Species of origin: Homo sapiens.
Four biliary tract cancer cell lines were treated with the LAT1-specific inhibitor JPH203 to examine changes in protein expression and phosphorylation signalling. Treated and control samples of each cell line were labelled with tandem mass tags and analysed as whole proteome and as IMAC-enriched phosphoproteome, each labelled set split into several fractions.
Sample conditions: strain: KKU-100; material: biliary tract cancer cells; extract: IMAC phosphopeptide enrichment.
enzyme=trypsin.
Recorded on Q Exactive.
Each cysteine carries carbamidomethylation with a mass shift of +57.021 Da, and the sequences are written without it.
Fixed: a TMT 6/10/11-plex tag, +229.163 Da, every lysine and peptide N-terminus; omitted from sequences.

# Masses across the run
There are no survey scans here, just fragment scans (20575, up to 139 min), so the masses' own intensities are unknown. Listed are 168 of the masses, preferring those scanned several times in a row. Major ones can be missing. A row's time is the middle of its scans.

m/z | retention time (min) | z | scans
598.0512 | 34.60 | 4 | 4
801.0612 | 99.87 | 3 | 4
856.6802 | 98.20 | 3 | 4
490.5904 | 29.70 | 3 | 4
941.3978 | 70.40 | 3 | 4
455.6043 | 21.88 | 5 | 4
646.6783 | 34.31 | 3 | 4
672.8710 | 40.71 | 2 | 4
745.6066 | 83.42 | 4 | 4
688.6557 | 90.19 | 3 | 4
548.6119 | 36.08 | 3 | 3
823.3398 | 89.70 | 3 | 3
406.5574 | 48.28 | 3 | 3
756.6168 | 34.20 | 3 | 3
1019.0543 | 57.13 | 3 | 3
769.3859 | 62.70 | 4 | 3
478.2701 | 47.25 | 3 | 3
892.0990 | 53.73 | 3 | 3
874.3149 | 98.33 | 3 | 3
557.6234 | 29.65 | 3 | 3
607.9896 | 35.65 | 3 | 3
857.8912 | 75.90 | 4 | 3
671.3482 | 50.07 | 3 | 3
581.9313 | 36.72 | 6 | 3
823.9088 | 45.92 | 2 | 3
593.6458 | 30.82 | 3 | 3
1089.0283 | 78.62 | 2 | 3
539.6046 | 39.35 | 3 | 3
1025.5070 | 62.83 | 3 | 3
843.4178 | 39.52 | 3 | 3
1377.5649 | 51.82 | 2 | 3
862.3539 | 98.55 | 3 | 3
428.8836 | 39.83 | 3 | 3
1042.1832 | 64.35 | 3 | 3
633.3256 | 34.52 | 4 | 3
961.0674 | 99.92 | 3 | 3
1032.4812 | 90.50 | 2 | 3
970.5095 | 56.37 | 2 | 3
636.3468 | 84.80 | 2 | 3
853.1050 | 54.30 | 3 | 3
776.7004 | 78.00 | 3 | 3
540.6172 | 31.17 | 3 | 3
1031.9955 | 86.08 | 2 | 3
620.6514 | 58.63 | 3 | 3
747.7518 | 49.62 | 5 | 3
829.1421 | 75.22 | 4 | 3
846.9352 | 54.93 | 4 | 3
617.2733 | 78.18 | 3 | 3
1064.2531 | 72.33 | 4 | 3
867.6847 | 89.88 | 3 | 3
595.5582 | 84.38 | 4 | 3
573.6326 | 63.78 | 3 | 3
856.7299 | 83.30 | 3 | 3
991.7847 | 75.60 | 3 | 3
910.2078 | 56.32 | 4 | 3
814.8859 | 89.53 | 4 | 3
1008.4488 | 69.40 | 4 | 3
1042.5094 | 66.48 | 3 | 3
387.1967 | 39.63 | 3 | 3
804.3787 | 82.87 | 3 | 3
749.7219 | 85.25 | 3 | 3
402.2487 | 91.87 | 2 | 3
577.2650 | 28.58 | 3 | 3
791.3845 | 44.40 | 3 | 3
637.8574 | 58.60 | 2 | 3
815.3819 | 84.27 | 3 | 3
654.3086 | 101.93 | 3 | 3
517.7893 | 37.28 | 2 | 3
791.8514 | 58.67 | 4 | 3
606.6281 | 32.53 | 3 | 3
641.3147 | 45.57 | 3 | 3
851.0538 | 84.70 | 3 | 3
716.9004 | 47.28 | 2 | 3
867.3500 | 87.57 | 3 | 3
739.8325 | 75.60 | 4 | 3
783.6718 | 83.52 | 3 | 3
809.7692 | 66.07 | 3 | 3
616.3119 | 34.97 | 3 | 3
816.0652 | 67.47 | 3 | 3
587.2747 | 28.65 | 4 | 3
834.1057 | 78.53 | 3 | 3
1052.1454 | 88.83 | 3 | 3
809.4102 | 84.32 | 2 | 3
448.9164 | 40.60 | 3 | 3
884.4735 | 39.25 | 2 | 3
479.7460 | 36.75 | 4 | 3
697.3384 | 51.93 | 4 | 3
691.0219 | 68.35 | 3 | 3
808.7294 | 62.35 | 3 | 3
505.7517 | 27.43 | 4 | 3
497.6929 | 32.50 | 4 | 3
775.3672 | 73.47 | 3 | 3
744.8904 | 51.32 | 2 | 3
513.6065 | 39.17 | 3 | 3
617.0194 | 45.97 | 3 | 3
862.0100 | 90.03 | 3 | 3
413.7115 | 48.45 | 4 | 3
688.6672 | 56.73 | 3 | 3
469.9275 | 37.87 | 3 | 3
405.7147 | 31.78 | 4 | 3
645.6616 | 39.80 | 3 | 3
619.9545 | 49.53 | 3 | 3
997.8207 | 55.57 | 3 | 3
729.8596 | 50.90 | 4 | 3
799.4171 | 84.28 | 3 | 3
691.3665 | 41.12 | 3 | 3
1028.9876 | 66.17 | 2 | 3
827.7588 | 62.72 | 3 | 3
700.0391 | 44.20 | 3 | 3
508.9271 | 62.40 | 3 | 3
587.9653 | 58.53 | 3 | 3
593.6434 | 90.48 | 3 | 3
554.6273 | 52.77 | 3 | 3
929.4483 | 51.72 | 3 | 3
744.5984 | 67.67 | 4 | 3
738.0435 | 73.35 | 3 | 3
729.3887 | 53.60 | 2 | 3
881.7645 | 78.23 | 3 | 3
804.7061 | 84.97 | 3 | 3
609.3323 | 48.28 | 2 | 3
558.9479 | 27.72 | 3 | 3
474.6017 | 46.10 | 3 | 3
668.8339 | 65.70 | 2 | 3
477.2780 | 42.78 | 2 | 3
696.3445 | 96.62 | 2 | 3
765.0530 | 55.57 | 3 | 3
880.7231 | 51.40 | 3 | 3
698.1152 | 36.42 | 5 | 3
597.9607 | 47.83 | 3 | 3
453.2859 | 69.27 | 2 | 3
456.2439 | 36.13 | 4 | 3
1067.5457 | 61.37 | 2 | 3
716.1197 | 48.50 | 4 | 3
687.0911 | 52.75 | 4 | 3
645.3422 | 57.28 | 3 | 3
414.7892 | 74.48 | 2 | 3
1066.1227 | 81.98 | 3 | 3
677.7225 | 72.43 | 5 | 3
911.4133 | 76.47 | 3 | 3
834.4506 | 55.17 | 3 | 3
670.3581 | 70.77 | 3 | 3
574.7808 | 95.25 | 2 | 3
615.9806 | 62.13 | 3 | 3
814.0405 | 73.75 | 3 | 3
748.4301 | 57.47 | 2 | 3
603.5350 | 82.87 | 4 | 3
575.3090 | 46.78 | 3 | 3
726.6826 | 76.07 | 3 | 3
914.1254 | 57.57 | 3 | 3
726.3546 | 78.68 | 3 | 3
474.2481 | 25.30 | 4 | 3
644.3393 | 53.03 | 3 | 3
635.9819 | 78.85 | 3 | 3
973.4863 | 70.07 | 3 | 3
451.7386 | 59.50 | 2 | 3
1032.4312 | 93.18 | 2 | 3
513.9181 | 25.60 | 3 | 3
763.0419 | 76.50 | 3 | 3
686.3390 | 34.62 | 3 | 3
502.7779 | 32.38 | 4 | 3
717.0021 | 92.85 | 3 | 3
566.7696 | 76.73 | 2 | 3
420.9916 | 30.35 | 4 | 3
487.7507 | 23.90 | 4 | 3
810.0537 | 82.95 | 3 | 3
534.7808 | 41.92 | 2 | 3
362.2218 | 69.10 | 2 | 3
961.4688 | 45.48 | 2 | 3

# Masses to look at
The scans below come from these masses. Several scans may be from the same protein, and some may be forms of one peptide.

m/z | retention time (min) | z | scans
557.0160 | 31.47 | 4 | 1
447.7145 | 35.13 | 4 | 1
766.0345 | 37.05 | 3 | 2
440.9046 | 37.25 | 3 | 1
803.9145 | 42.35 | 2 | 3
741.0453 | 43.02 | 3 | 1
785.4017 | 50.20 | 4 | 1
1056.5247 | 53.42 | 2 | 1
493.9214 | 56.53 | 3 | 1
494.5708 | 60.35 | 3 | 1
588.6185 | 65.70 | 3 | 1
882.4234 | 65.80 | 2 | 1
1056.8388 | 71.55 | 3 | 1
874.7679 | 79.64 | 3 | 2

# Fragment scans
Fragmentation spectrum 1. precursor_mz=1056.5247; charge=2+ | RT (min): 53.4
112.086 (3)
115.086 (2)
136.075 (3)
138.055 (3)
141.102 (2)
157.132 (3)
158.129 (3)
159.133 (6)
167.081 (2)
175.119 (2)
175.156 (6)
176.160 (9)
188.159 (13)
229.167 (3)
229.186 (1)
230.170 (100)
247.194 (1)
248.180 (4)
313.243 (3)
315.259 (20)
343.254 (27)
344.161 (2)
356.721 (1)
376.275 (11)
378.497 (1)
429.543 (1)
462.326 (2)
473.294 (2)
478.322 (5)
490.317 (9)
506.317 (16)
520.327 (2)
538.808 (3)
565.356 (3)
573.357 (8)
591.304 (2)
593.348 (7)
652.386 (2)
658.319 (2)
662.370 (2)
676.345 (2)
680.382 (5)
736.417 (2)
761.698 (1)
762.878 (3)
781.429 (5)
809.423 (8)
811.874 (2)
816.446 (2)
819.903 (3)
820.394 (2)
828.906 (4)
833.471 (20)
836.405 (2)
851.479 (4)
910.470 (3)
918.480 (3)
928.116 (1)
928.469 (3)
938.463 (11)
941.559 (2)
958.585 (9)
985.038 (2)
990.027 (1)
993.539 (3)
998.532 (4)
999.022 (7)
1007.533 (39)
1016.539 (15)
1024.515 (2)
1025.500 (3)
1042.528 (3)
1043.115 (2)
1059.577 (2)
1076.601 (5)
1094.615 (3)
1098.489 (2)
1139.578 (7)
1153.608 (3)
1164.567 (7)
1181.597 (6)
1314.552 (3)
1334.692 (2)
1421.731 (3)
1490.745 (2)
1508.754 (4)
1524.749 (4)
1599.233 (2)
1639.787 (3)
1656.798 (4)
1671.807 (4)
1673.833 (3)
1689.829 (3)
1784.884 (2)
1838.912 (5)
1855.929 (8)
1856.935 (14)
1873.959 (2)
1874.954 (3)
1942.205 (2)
Peak assignments: {"cleaved tag": 230.170, "prec-H3PO4(2+)": 1007.533, "b_1": 343.254, "y_5-H3PO4": 833.471, "a_1": 315.259, "b_2": 506.317, "y_1": 376.275, "b_6": 938.463, "y_2": 490.317, "b_5": 809.423, "y_3-H3PO4": 573.357, "b_3": 593.348, "b_8-NH3": 1164.567, "b_8": 1181.597, "y_7-H3PO4": 1076.601, "b_4": 680.382, "a_5": 781.429, "a_2": 478.322, "y_12-H3PO4": 1671.807, "y_11-H3PO4": 1508.754, "b_11-H3PO4": 1524.749, "immonium Y": 136.075, "b_11-H3PO4(2+)": 762.878, "y_10-H3PO4": 1421.731, "a_8": 1153.608, "a_6": 910.470, "b_7": 1025.500, "a_3": 565.356, "y_7-H3PO4(2+)": 538.808, "immonium R-NH3": 112.086, "b_12-H3PO4(2+)": 819.903, "a_4": 652.386, "b_8(2+)": 591.304, "y_2-NH3": 473.294, "b_4-H2O": 662.370, "y_9-H3PO4": 1334.692, "y_4-H3PO4": 736.417, "b_11(2+)": 811.874, "y_12-H3PO4(2+)": 836.405}
Possible sequences:
#1 LYSSEESRPYT(ph)NK: 0.99
Protein: Cyclin-dependent kinase 13 (CDK13, Q14004)

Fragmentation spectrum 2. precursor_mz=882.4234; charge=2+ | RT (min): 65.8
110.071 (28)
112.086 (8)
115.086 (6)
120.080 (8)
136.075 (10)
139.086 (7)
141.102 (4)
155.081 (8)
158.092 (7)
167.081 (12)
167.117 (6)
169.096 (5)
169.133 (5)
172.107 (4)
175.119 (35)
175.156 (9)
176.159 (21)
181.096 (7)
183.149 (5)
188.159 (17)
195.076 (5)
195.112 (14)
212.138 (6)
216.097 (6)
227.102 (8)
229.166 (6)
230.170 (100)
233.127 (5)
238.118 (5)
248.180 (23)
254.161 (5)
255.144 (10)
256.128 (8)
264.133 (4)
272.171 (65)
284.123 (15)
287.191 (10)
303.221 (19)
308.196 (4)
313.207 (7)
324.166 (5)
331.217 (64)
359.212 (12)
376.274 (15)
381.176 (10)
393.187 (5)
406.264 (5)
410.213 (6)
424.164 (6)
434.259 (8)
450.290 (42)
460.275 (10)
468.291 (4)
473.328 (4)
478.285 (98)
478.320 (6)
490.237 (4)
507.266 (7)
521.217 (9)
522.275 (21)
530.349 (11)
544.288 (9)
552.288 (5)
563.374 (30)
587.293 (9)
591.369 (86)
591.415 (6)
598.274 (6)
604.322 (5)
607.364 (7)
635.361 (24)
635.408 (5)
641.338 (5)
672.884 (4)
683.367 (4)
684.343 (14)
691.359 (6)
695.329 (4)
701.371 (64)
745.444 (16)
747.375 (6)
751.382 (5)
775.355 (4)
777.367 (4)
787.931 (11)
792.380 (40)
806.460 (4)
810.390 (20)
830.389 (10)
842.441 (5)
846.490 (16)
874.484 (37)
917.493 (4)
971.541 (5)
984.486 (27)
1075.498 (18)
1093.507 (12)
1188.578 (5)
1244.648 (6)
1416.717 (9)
Peak assignments: {"cleaved tag": 230.170, "b_2": 478.285, "b_3": 591.369, "y_2": 272.171, "b_1": 331.217, "a_2": 450.290, "y_7-H3PO4": 792.380, "b_6": 874.484, "y_1": 175.119, "a_3": 563.374, "a_1": 303.221, "y_10-H3PO4": 1075.498, "a_6": 846.490, "b_5": 745.444, "internal PGE": 284.123, "internal PP": 195.112, "internal PGEP": 381.176, "b_2-H2O": 460.275, "y_2-NH3": 255.144, "internal PG": 155.081, "internal EP": 227.102, "immonium R-NH3": 112.086, "immonium F": 120.080, "y_1-NH3": 158.092, "internal PP-CO": 167.117, "y_5-H3PO4": 598.274, "b_7": 971.541, "y_11-H3PO4": 1188.578, "y_2-H2O": 254.161, "y_6-H3PO4": 695.329}
Possible sequences:
#1 TFLPGEPPPCS(ph)PR: 0.99
Protein: BAH and coiled-coil domain-containing protein 1 (BAHCC1, Q9P281)

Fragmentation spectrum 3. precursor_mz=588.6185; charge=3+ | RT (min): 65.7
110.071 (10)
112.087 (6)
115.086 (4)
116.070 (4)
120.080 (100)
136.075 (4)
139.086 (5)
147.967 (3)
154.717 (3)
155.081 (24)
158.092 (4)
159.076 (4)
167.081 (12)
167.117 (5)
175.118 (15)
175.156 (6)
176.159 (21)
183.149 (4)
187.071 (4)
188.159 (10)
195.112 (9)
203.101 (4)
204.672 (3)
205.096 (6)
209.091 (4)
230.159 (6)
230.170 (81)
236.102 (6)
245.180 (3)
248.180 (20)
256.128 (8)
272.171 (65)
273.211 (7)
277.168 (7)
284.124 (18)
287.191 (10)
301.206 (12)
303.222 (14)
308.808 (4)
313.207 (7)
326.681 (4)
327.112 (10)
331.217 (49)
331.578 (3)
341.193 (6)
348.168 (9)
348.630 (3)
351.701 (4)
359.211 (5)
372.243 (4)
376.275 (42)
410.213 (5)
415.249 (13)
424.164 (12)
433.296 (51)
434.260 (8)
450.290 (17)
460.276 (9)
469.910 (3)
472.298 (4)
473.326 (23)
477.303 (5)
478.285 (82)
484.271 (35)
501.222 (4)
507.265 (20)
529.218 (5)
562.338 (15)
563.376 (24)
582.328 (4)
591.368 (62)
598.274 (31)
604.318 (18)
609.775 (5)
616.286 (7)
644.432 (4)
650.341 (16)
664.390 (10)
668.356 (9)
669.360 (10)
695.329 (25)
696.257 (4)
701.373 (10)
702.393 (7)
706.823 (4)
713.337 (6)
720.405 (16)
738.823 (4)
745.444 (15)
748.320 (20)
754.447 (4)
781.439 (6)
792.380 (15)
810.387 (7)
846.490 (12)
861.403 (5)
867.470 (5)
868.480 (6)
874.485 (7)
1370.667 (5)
The same neutral mass as scan 2, at another charge and at about the same time. Shared peaks include that scan's b_1, b_2, b_3, b_5, b_6, y_1 and y_2.
Peak assignments: {"immonium F": 120.080, "b_2": 478.285, "cleaved tag": 230.170, "y_2": 272.171, "b_3": 591.368, "b_1": 331.217, "y_5-H3PO4": 598.274, "y_6-H3PO4": 695.329, "internal PG": 155.081, "a_3": 563.376, "internal PGE": 284.124, "a_2": 450.290, "b_5": 745.444, "y_7-H3PO4": 792.380, "y_1": 175.118, "a_1": 303.222, "a_6": 846.490, "b_2-H2O": 460.276, "y_6-H3PO4(2+)": 348.168, "internal PP": 195.112, "b_6": 874.485, "y_3-H3PO4": 341.193, "immonium R-NH3": 112.087, "internal PP-CO": 167.117, "y_1-NH3": 158.092, "y_4-H3PO4": 501.222, "internal GE": 187.071, "internal GE-CO": 159.076, "y_5": 696.257, "y_5(2+)": 348.630}
Possible sequences:
#1 TFLPGEPPPCS(ph)PR: 0.99
Protein: BAH and coiled-coil domain-containing protein 1 (BAHCC1, Q9P281)

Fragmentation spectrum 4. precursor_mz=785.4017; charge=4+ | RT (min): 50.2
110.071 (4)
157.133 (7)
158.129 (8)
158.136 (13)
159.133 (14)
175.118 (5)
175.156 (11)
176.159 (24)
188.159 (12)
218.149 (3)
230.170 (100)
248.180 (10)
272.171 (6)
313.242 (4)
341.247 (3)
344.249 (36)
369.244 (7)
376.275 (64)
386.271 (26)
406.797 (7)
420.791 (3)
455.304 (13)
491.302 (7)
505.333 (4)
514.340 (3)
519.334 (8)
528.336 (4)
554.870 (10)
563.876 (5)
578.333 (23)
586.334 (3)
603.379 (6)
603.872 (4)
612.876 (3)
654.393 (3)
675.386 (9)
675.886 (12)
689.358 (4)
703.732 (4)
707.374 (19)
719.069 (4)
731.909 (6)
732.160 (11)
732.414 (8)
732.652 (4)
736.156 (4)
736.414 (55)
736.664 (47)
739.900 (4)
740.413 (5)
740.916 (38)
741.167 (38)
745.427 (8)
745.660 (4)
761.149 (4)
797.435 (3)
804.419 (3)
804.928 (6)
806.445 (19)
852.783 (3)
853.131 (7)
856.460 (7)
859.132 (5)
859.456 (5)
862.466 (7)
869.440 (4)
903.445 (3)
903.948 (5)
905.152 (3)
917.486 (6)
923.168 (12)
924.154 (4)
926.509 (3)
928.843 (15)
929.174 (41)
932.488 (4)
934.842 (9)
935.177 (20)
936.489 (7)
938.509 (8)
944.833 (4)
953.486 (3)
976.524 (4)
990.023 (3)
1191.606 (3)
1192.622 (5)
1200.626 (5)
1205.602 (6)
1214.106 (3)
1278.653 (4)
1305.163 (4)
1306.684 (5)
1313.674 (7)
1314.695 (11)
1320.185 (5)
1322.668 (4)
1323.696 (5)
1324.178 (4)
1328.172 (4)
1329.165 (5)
Peak assignments: {"cleaved tag": 230.170, "y_1": 376.275, "b_1": 386.271, "y_3": 578.333, "y_5": 806.445, "y_4": 707.374, "b_4-H3PO4(2+)": 455.304, "y_8(2+) isotope": 675.886, "y_8(2+)": 675.386, "b_5-H3PO4(2+)": 519.334, "y_2": 491.302, "y_10(2+) isotope": 804.928, "y_6-H2O": 917.486, "y_9(2+)": 739.900, "y_4-H2O": 689.358, "y_10(2+)": 804.419, "b_3(2+)": 420.791}
Possible sequences:
#1 RPKS(ph)QVS(ph)EEEGKEVESDK via the M+1 peak: 0.98
Protein: Protein 4.1 (EPB41, P11171)

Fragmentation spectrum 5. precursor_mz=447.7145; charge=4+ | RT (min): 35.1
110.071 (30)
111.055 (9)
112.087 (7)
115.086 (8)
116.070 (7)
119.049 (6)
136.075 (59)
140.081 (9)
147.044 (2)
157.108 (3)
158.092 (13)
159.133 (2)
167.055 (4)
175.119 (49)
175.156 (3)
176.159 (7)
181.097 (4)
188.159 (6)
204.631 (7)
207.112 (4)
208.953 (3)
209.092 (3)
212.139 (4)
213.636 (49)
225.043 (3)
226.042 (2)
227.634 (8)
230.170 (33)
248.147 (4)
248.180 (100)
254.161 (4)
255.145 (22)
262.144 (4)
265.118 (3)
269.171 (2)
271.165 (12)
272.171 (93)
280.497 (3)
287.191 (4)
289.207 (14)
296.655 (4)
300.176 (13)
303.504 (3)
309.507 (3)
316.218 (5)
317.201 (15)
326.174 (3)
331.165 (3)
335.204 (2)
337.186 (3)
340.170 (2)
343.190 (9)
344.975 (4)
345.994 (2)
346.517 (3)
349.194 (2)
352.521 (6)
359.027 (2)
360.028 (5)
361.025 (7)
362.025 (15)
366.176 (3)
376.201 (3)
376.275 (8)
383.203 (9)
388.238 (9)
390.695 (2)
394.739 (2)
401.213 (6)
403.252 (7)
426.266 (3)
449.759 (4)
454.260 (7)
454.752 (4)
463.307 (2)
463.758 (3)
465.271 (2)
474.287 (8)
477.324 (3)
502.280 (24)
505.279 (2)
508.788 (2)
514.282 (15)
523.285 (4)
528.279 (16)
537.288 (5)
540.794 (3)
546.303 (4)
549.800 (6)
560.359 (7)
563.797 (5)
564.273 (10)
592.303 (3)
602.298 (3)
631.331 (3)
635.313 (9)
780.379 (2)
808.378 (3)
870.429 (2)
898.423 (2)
Peak assignments: nothing assigned
Possible sequences: unknown

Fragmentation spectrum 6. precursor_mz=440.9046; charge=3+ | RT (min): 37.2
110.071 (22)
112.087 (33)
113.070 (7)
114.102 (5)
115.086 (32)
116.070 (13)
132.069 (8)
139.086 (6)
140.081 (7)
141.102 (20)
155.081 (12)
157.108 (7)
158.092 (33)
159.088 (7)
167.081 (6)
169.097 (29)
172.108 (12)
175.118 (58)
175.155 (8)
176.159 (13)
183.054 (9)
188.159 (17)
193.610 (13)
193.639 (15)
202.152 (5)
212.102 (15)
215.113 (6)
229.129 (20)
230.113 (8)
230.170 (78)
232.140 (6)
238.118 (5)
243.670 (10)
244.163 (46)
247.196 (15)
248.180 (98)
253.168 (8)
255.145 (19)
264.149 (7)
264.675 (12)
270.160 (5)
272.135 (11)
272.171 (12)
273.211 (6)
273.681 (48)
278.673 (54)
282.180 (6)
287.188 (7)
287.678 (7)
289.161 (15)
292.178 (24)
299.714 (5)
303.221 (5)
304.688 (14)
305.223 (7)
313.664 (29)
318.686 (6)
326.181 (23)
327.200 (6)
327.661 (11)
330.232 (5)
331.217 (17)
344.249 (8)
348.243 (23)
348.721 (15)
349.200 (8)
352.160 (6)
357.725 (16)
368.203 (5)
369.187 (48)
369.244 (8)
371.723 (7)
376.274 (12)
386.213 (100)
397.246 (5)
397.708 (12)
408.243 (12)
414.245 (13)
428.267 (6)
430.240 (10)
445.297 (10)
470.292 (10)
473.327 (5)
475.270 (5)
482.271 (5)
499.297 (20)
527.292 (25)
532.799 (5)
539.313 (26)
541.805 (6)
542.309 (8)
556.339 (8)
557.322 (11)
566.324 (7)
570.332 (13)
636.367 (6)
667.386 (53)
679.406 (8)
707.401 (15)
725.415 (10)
Peak assignments: {"y_4": 386.213, "cleaved tag": 230.170, "y_1": 175.118, "b_3-H3PO4(2+)": 278.673, "y_7": 667.386, "y_4-NH3": 369.187, "b_2(2+)": 244.163, "immonium R-NH3": 112.087, "y_1-NH3": 158.092, "y_5": 499.297, "b_1": 331.217, "y_3": 289.161, "internal PGG": 212.102, "y_6": 570.332, "y_4(2+)": 193.610, "prec-H3PO4(3+)": 408.243, "b_3(2+)": 327.661, "y_3-NH3": 272.135, "b_2-NH3": 470.292, "b_3-H3PO4": 556.339, "y_1-H2O": 157.108, "internal PAL": 282.180, "b_4-H3PO4(2+)": 327.200, "y_2": 232.140, "y_2-NH3": 215.113, "y_5-NH3": 482.271, "y_4-H2O": 368.203, "a_1": 303.221}
Possible sequences:
#1 TRS(ph)PALPGGR: 0.99
Protein: Pyrin (MEFV, O15553)

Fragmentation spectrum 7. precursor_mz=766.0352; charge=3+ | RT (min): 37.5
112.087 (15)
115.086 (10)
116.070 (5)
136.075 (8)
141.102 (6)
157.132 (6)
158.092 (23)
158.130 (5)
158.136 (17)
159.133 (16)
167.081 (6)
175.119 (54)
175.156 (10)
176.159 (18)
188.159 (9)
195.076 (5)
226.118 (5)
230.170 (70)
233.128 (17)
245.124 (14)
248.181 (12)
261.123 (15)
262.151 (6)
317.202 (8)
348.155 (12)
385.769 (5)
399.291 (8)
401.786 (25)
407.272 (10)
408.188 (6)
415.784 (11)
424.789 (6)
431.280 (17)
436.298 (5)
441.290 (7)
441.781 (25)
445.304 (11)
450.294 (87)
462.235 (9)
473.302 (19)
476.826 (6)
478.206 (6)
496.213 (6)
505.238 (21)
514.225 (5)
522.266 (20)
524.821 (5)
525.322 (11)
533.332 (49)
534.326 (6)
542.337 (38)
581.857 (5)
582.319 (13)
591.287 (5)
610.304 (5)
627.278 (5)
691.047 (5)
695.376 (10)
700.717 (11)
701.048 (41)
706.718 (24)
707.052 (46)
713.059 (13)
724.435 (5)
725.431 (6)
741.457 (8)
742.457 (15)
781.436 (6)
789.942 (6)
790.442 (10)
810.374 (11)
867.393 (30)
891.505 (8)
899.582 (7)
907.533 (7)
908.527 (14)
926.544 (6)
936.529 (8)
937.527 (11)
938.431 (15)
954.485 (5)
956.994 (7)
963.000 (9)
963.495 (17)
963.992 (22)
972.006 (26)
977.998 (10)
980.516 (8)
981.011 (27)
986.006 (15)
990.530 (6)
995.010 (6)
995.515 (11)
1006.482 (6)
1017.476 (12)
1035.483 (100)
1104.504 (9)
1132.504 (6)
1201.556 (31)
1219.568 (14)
Peak assignments: {"y_11": 1035.483, "b_4-H3PO4(2+)": 450.294, "cleaved tag": 230.170, "y_1": 175.119, "y_13-H3PO4": 1201.556, "y_9": 867.393, "y_1-NH3": 158.092, "y_4-NH3": 505.238, "y_4": 522.266, "b_2": 473.302, "immonium R-NH3": 112.087, "y_10": 938.431, "y_2-NH3": 245.124, "b_6-H3PO4(2+)": 582.319, "y_11-H2O": 1017.476, "internal SPY": 348.155, "a_2": 445.304, "y_8": 810.374, "b_3(2+)": 415.784, "b_3-NH3(2+)": 407.272, "y_12-H3PO4": 1104.504, "immonium Y": 136.075, "b_1": 317.202, "b_4-H3PO4": 899.582, "y_2": 262.151, "y_3-NH3": 408.188, "internal PAG": 226.118, "y_5-H2O": 591.287}
Possible sequences:
#1 SRKS(ph)PS(ph)PAGGGSSPYSR: 0.99
Protein: Cyclin-dependent kinase 13 (CDK13, Q14004)

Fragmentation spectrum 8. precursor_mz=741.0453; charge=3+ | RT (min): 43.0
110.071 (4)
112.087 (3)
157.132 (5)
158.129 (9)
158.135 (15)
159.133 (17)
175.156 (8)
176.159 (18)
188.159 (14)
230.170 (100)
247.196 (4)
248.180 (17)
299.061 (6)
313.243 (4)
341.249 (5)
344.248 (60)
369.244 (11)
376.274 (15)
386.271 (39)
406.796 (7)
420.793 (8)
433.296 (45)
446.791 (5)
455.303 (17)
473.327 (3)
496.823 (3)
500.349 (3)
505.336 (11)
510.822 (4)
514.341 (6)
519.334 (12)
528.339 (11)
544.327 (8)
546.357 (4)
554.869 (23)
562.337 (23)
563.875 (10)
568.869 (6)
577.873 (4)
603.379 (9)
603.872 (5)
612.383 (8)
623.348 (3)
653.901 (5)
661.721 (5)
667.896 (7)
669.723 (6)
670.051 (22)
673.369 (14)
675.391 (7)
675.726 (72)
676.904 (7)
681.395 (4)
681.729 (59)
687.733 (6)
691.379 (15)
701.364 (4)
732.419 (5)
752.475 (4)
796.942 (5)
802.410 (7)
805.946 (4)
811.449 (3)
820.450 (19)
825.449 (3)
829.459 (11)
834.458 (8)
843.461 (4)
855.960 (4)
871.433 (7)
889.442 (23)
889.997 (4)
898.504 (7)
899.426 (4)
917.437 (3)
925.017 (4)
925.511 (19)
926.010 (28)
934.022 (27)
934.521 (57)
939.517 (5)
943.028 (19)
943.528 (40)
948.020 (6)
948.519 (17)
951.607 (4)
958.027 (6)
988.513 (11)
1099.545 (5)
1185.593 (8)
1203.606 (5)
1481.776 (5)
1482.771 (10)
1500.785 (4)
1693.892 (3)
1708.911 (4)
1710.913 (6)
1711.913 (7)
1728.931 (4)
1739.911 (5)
Peak assignments: {"cleaved tag": 230.170, "y_2": 433.296, "b_1": 386.271, "y_3": 562.337, "y_6-H3PO4": 889.442, "b_4-H3PO4(2+)": 455.303, "y_1": 376.274, "y_4": 691.379, "y_4-H2O": 673.369, "b_5-H3PO4(2+)": 519.334, "y_7-H3PO4": 988.513, "y_3-H2O": 544.327, "b_3(2+)": 420.793, "y_5-H2O": 802.410, "b_6-H3PO4(2+)": 568.869, "immonium R-NH3": 112.087}
Possible sequences:
#1 RPKS(ph)QVS(ph)EEEGK: 0.99
Protein: Protein 4.1 (EPB41, P11171)

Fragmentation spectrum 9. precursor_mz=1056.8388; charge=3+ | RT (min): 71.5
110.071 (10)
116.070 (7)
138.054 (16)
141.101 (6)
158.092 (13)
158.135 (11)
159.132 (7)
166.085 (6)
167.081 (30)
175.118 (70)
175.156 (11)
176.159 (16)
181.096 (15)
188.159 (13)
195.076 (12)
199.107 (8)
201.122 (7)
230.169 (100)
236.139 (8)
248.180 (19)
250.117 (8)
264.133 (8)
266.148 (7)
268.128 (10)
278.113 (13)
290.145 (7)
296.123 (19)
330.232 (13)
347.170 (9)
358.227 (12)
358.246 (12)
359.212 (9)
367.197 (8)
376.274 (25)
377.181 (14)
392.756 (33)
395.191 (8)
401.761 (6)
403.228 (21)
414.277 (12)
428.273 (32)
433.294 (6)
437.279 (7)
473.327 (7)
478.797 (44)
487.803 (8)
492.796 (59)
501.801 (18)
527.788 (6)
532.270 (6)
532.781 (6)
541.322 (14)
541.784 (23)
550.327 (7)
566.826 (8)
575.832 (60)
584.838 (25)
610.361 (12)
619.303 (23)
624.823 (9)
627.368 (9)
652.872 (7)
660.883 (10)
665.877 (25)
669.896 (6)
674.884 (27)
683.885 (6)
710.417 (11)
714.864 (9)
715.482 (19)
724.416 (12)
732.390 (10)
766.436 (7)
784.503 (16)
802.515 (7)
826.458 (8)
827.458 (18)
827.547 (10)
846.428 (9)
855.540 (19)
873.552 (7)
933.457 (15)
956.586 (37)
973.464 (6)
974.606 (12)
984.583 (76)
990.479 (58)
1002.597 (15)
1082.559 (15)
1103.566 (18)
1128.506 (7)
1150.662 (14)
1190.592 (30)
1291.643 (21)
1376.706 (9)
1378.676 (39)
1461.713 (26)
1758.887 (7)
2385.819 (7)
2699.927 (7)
Peak assignments: {"cleaved tag": 230.169, "b_5-H3PO4": 984.583, "y_1": 175.118, "b_5-H3PO4(2+)": 492.796, "y_9": 990.479, "y_13": 1378.676, "b_3-H3PO4(2+)": 392.756, "b_4-H3PO4(2+)": 428.273, "y_11": 1190.592, "y_14-CH4SO": 1461.713, "b_5(2+)": 541.784, "y_5": 619.303, "y_3": 403.228, "y_12": 1291.643, "b_4-H3PO4": 855.540, "b_2": 715.482, "y_10": 1103.566, "b_3-H3PO4": 784.503, "b_5": 1082.559, "y_8": 933.457, "internal PT-H2O": 181.096, "b_6-H3PO4(2+)": 541.322, "y_1-NH3": 158.092, "a_1": 330.232, "b_2(2+)": 358.246, "b_1": 358.227, "y_6": 732.390, "b_7-H3PO4(2+)": 624.823, "y_7": 846.428, "internal PT": 199.107, "y_17-CH4SO": 1758.887, "y_2": 290.145, "internal TV": 201.122, "y_4": 532.270, "b_5-H2O(2+)": 532.781}
Possible sequences:
#1 QKS(ph)AEPS(ph)PTVM(ox)STSLGSNLSELDR: 0.45
#2 QKSAEPS(ph)PT(ph)VM(ox)STSLGSNLSELDR: 0.25
#3 QKS(ph)AEPSPT(ph)VM(ox)STSLGSNLSELDR: 0.10
#4 QKSAEPS(ph)PTVM(ox)S(ph)TSLGSNLSELDR: 0.10
These differ only in where the modification sits.
Protein: Paxillin (PXN, P49023)

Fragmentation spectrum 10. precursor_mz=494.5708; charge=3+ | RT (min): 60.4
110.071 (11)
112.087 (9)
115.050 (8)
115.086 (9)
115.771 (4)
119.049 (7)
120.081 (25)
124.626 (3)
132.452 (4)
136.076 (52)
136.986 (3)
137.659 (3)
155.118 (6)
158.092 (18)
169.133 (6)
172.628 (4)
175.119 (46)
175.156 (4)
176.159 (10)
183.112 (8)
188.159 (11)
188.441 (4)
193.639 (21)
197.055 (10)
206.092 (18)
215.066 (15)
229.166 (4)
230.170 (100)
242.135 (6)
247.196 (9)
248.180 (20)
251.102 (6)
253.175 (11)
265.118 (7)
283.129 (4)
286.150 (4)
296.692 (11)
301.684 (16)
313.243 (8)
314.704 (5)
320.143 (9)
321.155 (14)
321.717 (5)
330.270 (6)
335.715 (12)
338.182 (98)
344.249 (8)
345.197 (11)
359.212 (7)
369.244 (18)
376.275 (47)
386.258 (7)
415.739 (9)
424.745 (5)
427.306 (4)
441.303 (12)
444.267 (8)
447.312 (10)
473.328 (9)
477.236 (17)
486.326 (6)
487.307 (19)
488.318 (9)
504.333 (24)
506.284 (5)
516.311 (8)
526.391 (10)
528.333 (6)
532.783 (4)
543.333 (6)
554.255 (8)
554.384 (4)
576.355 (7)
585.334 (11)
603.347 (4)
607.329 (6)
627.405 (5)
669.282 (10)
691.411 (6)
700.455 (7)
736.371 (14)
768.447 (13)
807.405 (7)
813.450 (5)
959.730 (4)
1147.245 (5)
Peak assignments: {"cleaved tag": 230.170, "y_2": 338.182, "immonium Y": 136.076, "y_1": 175.119, "immonium F": 120.081, "b_1(2+)": 193.639, "y_1-NH3": 158.092, "b_3-H3PO4(2+)": 301.684, "y_2-NH3": 321.155, "y_5": 669.282, "immonium R-NH3": 112.087, "b_5-H3PO4(2+)": 415.739, "y_4": 554.255, "b_2-NH3": 516.311}
Possible sequences:
#1 RFS(ph)LDTDYR: 0.99
Protein: Probable ribonuclease ZC3H12C (ZC3H12C, Q9C0D7)

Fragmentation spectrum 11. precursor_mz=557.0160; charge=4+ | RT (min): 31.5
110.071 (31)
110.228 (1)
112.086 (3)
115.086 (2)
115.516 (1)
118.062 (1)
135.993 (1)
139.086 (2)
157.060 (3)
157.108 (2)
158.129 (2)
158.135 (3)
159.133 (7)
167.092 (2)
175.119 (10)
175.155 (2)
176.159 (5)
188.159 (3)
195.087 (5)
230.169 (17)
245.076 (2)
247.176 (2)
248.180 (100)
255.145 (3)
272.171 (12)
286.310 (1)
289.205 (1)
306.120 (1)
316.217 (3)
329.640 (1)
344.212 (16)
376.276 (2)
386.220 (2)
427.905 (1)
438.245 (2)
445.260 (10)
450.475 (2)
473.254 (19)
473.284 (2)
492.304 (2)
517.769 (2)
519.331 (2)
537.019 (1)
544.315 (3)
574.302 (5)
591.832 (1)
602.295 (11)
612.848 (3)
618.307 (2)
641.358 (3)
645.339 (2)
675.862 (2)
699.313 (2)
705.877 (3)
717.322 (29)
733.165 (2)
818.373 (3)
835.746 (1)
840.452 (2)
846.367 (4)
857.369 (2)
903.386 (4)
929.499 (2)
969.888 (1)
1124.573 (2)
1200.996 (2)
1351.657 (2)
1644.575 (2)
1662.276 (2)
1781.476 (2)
Peak assignments: nothing assigned
Possible sequences: none found

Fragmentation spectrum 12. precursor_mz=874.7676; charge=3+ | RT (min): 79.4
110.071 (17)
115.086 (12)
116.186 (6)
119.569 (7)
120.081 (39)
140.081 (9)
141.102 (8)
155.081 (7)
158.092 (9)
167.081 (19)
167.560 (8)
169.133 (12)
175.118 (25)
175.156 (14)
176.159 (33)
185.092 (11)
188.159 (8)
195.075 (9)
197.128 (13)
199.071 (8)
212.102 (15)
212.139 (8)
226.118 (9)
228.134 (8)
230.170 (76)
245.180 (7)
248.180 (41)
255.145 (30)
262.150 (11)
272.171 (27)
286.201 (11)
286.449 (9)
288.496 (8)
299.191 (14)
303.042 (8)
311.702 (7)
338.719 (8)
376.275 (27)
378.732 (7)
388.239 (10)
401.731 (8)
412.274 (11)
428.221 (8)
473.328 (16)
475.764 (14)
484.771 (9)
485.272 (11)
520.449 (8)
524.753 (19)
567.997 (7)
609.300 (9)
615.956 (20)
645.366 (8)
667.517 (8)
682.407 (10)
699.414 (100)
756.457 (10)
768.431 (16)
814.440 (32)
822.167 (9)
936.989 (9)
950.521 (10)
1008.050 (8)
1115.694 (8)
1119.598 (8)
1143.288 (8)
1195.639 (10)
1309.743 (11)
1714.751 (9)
Peak assignments: nothing assigned
Possible sequences: no confident match

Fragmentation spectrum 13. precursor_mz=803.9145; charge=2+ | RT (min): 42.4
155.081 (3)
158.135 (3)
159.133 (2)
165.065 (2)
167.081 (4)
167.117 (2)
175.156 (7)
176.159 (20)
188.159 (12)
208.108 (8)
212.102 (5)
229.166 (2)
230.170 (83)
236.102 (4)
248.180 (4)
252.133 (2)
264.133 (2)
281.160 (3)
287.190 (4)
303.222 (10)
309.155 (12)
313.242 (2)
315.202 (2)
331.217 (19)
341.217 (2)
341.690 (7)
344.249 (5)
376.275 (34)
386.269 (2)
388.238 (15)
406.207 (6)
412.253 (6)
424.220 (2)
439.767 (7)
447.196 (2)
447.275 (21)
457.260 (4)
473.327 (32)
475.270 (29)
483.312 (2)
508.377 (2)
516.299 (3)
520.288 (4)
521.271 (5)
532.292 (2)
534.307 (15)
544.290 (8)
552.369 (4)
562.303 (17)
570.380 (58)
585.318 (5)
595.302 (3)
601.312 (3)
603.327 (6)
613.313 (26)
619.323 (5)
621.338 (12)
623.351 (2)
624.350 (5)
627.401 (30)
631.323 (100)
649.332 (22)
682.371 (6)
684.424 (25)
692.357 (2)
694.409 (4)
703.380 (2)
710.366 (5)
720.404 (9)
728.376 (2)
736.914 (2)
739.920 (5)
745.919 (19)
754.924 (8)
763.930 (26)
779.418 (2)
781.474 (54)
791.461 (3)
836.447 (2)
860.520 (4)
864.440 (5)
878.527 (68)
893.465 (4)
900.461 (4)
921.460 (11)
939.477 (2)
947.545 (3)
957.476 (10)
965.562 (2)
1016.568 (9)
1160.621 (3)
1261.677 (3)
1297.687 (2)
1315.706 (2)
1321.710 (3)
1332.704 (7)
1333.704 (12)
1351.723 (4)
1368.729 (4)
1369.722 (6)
Peak assignments: {"b_5-H3PO4": 631.323, "cleaved tag": 230.170, "y_7": 878.527, "y_3": 570.380, "y_6": 781.474, "y_1": 376.275, "y_2": 473.327, "y_4": 627.401, "b_3": 475.270, "y_5": 684.424, "a_3": 447.275, "b_1": 331.217, "b_4": 562.303, "a_4": 534.307, "b_2": 388.238, "internal PPGG": 309.155, "a_1": 303.222, "b_4-H2O": 544.290, "prec-H3PO4(2+)": 754.924, "y_7(2+)": 439.767, "internal PPGGP": 406.207, "internal PGG": 212.102, "b_3-H2O": 457.260, "y_3-H2O": 552.369, "y_8-H3PO4": 947.545, "internal PG": 155.081, "b_9-H3PO4": 939.477, "internal PPG": 252.133, "b_6-H3PO4": 728.376}
Possible sequences:
#1 TGSSS(ph)PPGGPPK: 0.95
Protein: Paxillin (PXN, P49023)

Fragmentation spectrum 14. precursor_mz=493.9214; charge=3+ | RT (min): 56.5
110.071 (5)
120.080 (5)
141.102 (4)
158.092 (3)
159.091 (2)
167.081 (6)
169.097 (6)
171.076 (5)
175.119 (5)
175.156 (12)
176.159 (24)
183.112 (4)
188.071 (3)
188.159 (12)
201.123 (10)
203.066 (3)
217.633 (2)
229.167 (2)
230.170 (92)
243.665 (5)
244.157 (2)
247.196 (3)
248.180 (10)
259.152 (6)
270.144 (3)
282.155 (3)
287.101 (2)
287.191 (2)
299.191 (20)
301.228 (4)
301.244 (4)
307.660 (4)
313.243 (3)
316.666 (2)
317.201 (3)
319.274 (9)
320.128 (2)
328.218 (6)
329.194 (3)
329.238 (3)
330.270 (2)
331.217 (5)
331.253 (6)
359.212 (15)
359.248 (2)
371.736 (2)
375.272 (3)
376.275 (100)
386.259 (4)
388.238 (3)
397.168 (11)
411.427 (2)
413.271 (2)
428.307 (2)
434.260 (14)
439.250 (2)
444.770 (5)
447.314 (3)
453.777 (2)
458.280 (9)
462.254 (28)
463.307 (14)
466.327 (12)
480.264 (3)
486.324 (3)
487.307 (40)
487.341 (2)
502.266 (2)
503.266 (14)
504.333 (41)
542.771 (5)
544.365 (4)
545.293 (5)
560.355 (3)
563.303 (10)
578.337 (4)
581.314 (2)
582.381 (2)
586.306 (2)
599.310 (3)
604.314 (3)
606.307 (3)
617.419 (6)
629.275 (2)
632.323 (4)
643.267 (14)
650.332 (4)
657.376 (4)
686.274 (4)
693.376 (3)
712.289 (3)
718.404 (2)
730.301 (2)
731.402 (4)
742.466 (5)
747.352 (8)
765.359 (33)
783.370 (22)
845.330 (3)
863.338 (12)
Peak assignments: {"y_1": 376.275, "cleaved tag": 230.170, "y_2": 504.333, "y_2-NH3": 487.307, "b_5-H3PO4": 765.359, "b_2-H3PO4": 462.254, "b_3-H2O": 643.267, "b_5": 863.338, "b_1": 397.168, "b_3-H3PO4": 563.303, "y_3": 617.419, "b_4-H3PO4": 650.332, "y_2-H2O": 486.324, "b_5-H2O": 845.330, "y_1-NH3": 359.248, "y_2-NH3(2+)": 244.157, "b_4-H2O": 730.301}
Possible sequences:
#1 S(ph)YTSDLQK: 0.90
#2 SYT(ph)SDLQK: 0.05
These differ only in where the modification sits.
Protein: LIM domain only protein 7 (LMO7, Q8WWI1)

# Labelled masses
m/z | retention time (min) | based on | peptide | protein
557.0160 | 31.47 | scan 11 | unassigned | -
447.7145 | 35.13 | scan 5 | unassigned | -
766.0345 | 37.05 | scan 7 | SRKS(ph)PS(ph)PAGGGSSPYSR | CDK13
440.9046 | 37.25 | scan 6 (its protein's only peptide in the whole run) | TRS(ph)PALPGGR | MEFV (rests on one peptide)
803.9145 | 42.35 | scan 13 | TGSSS(ph)PPGGPPK | PXN
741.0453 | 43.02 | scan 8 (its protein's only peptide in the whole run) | RPKS(ph)QVS(ph)EEEGK | EPB41 (rests on one peptide)
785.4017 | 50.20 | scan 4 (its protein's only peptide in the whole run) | RPKS(ph)QVS(ph)EEEGKEVESDK via the M+1 peak | EPB41 (rests on one peptide)
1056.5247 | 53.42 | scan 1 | LYSSEESRPYT(ph)NK | CDK13
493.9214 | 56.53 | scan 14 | S(ph)YTSDLQK (site uncertain) | LMO7
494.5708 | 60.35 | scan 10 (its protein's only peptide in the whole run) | RFS(ph)LDTDYR | ZC3H12C (rests on one peptide)
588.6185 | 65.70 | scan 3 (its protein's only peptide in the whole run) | TFLPGEPPPCS(ph)PR | BAHCC1 (rests on one peptide)
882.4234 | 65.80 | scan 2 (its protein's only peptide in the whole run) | TFLPGEPPPCS(ph)PR | BAHCC1 (rests on one peptide)
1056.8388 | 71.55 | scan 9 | QKS(ph)AEPS(ph)PTVM(ox)STSLGSNLSELDR (site uncertain) | PXN
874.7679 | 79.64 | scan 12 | unassigned | -

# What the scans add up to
- Scans 1 and 7: 2 peptides of Cyclin-dependent kinase 13 (CDK13, Q14004). These scans cover residues 337-353 and 861-873 of its 1512 residues.
- Scans 4 and 8: 2 peptides of Protein 4.1 (EPB41, P11171). These scans cover residues 89-106 of its 864 residues.
- Scans 9 and 13: 2 peptides of Paxillin (PXN, P49023). These scans cover residues 124-147 and 318-329 of its 591 residues.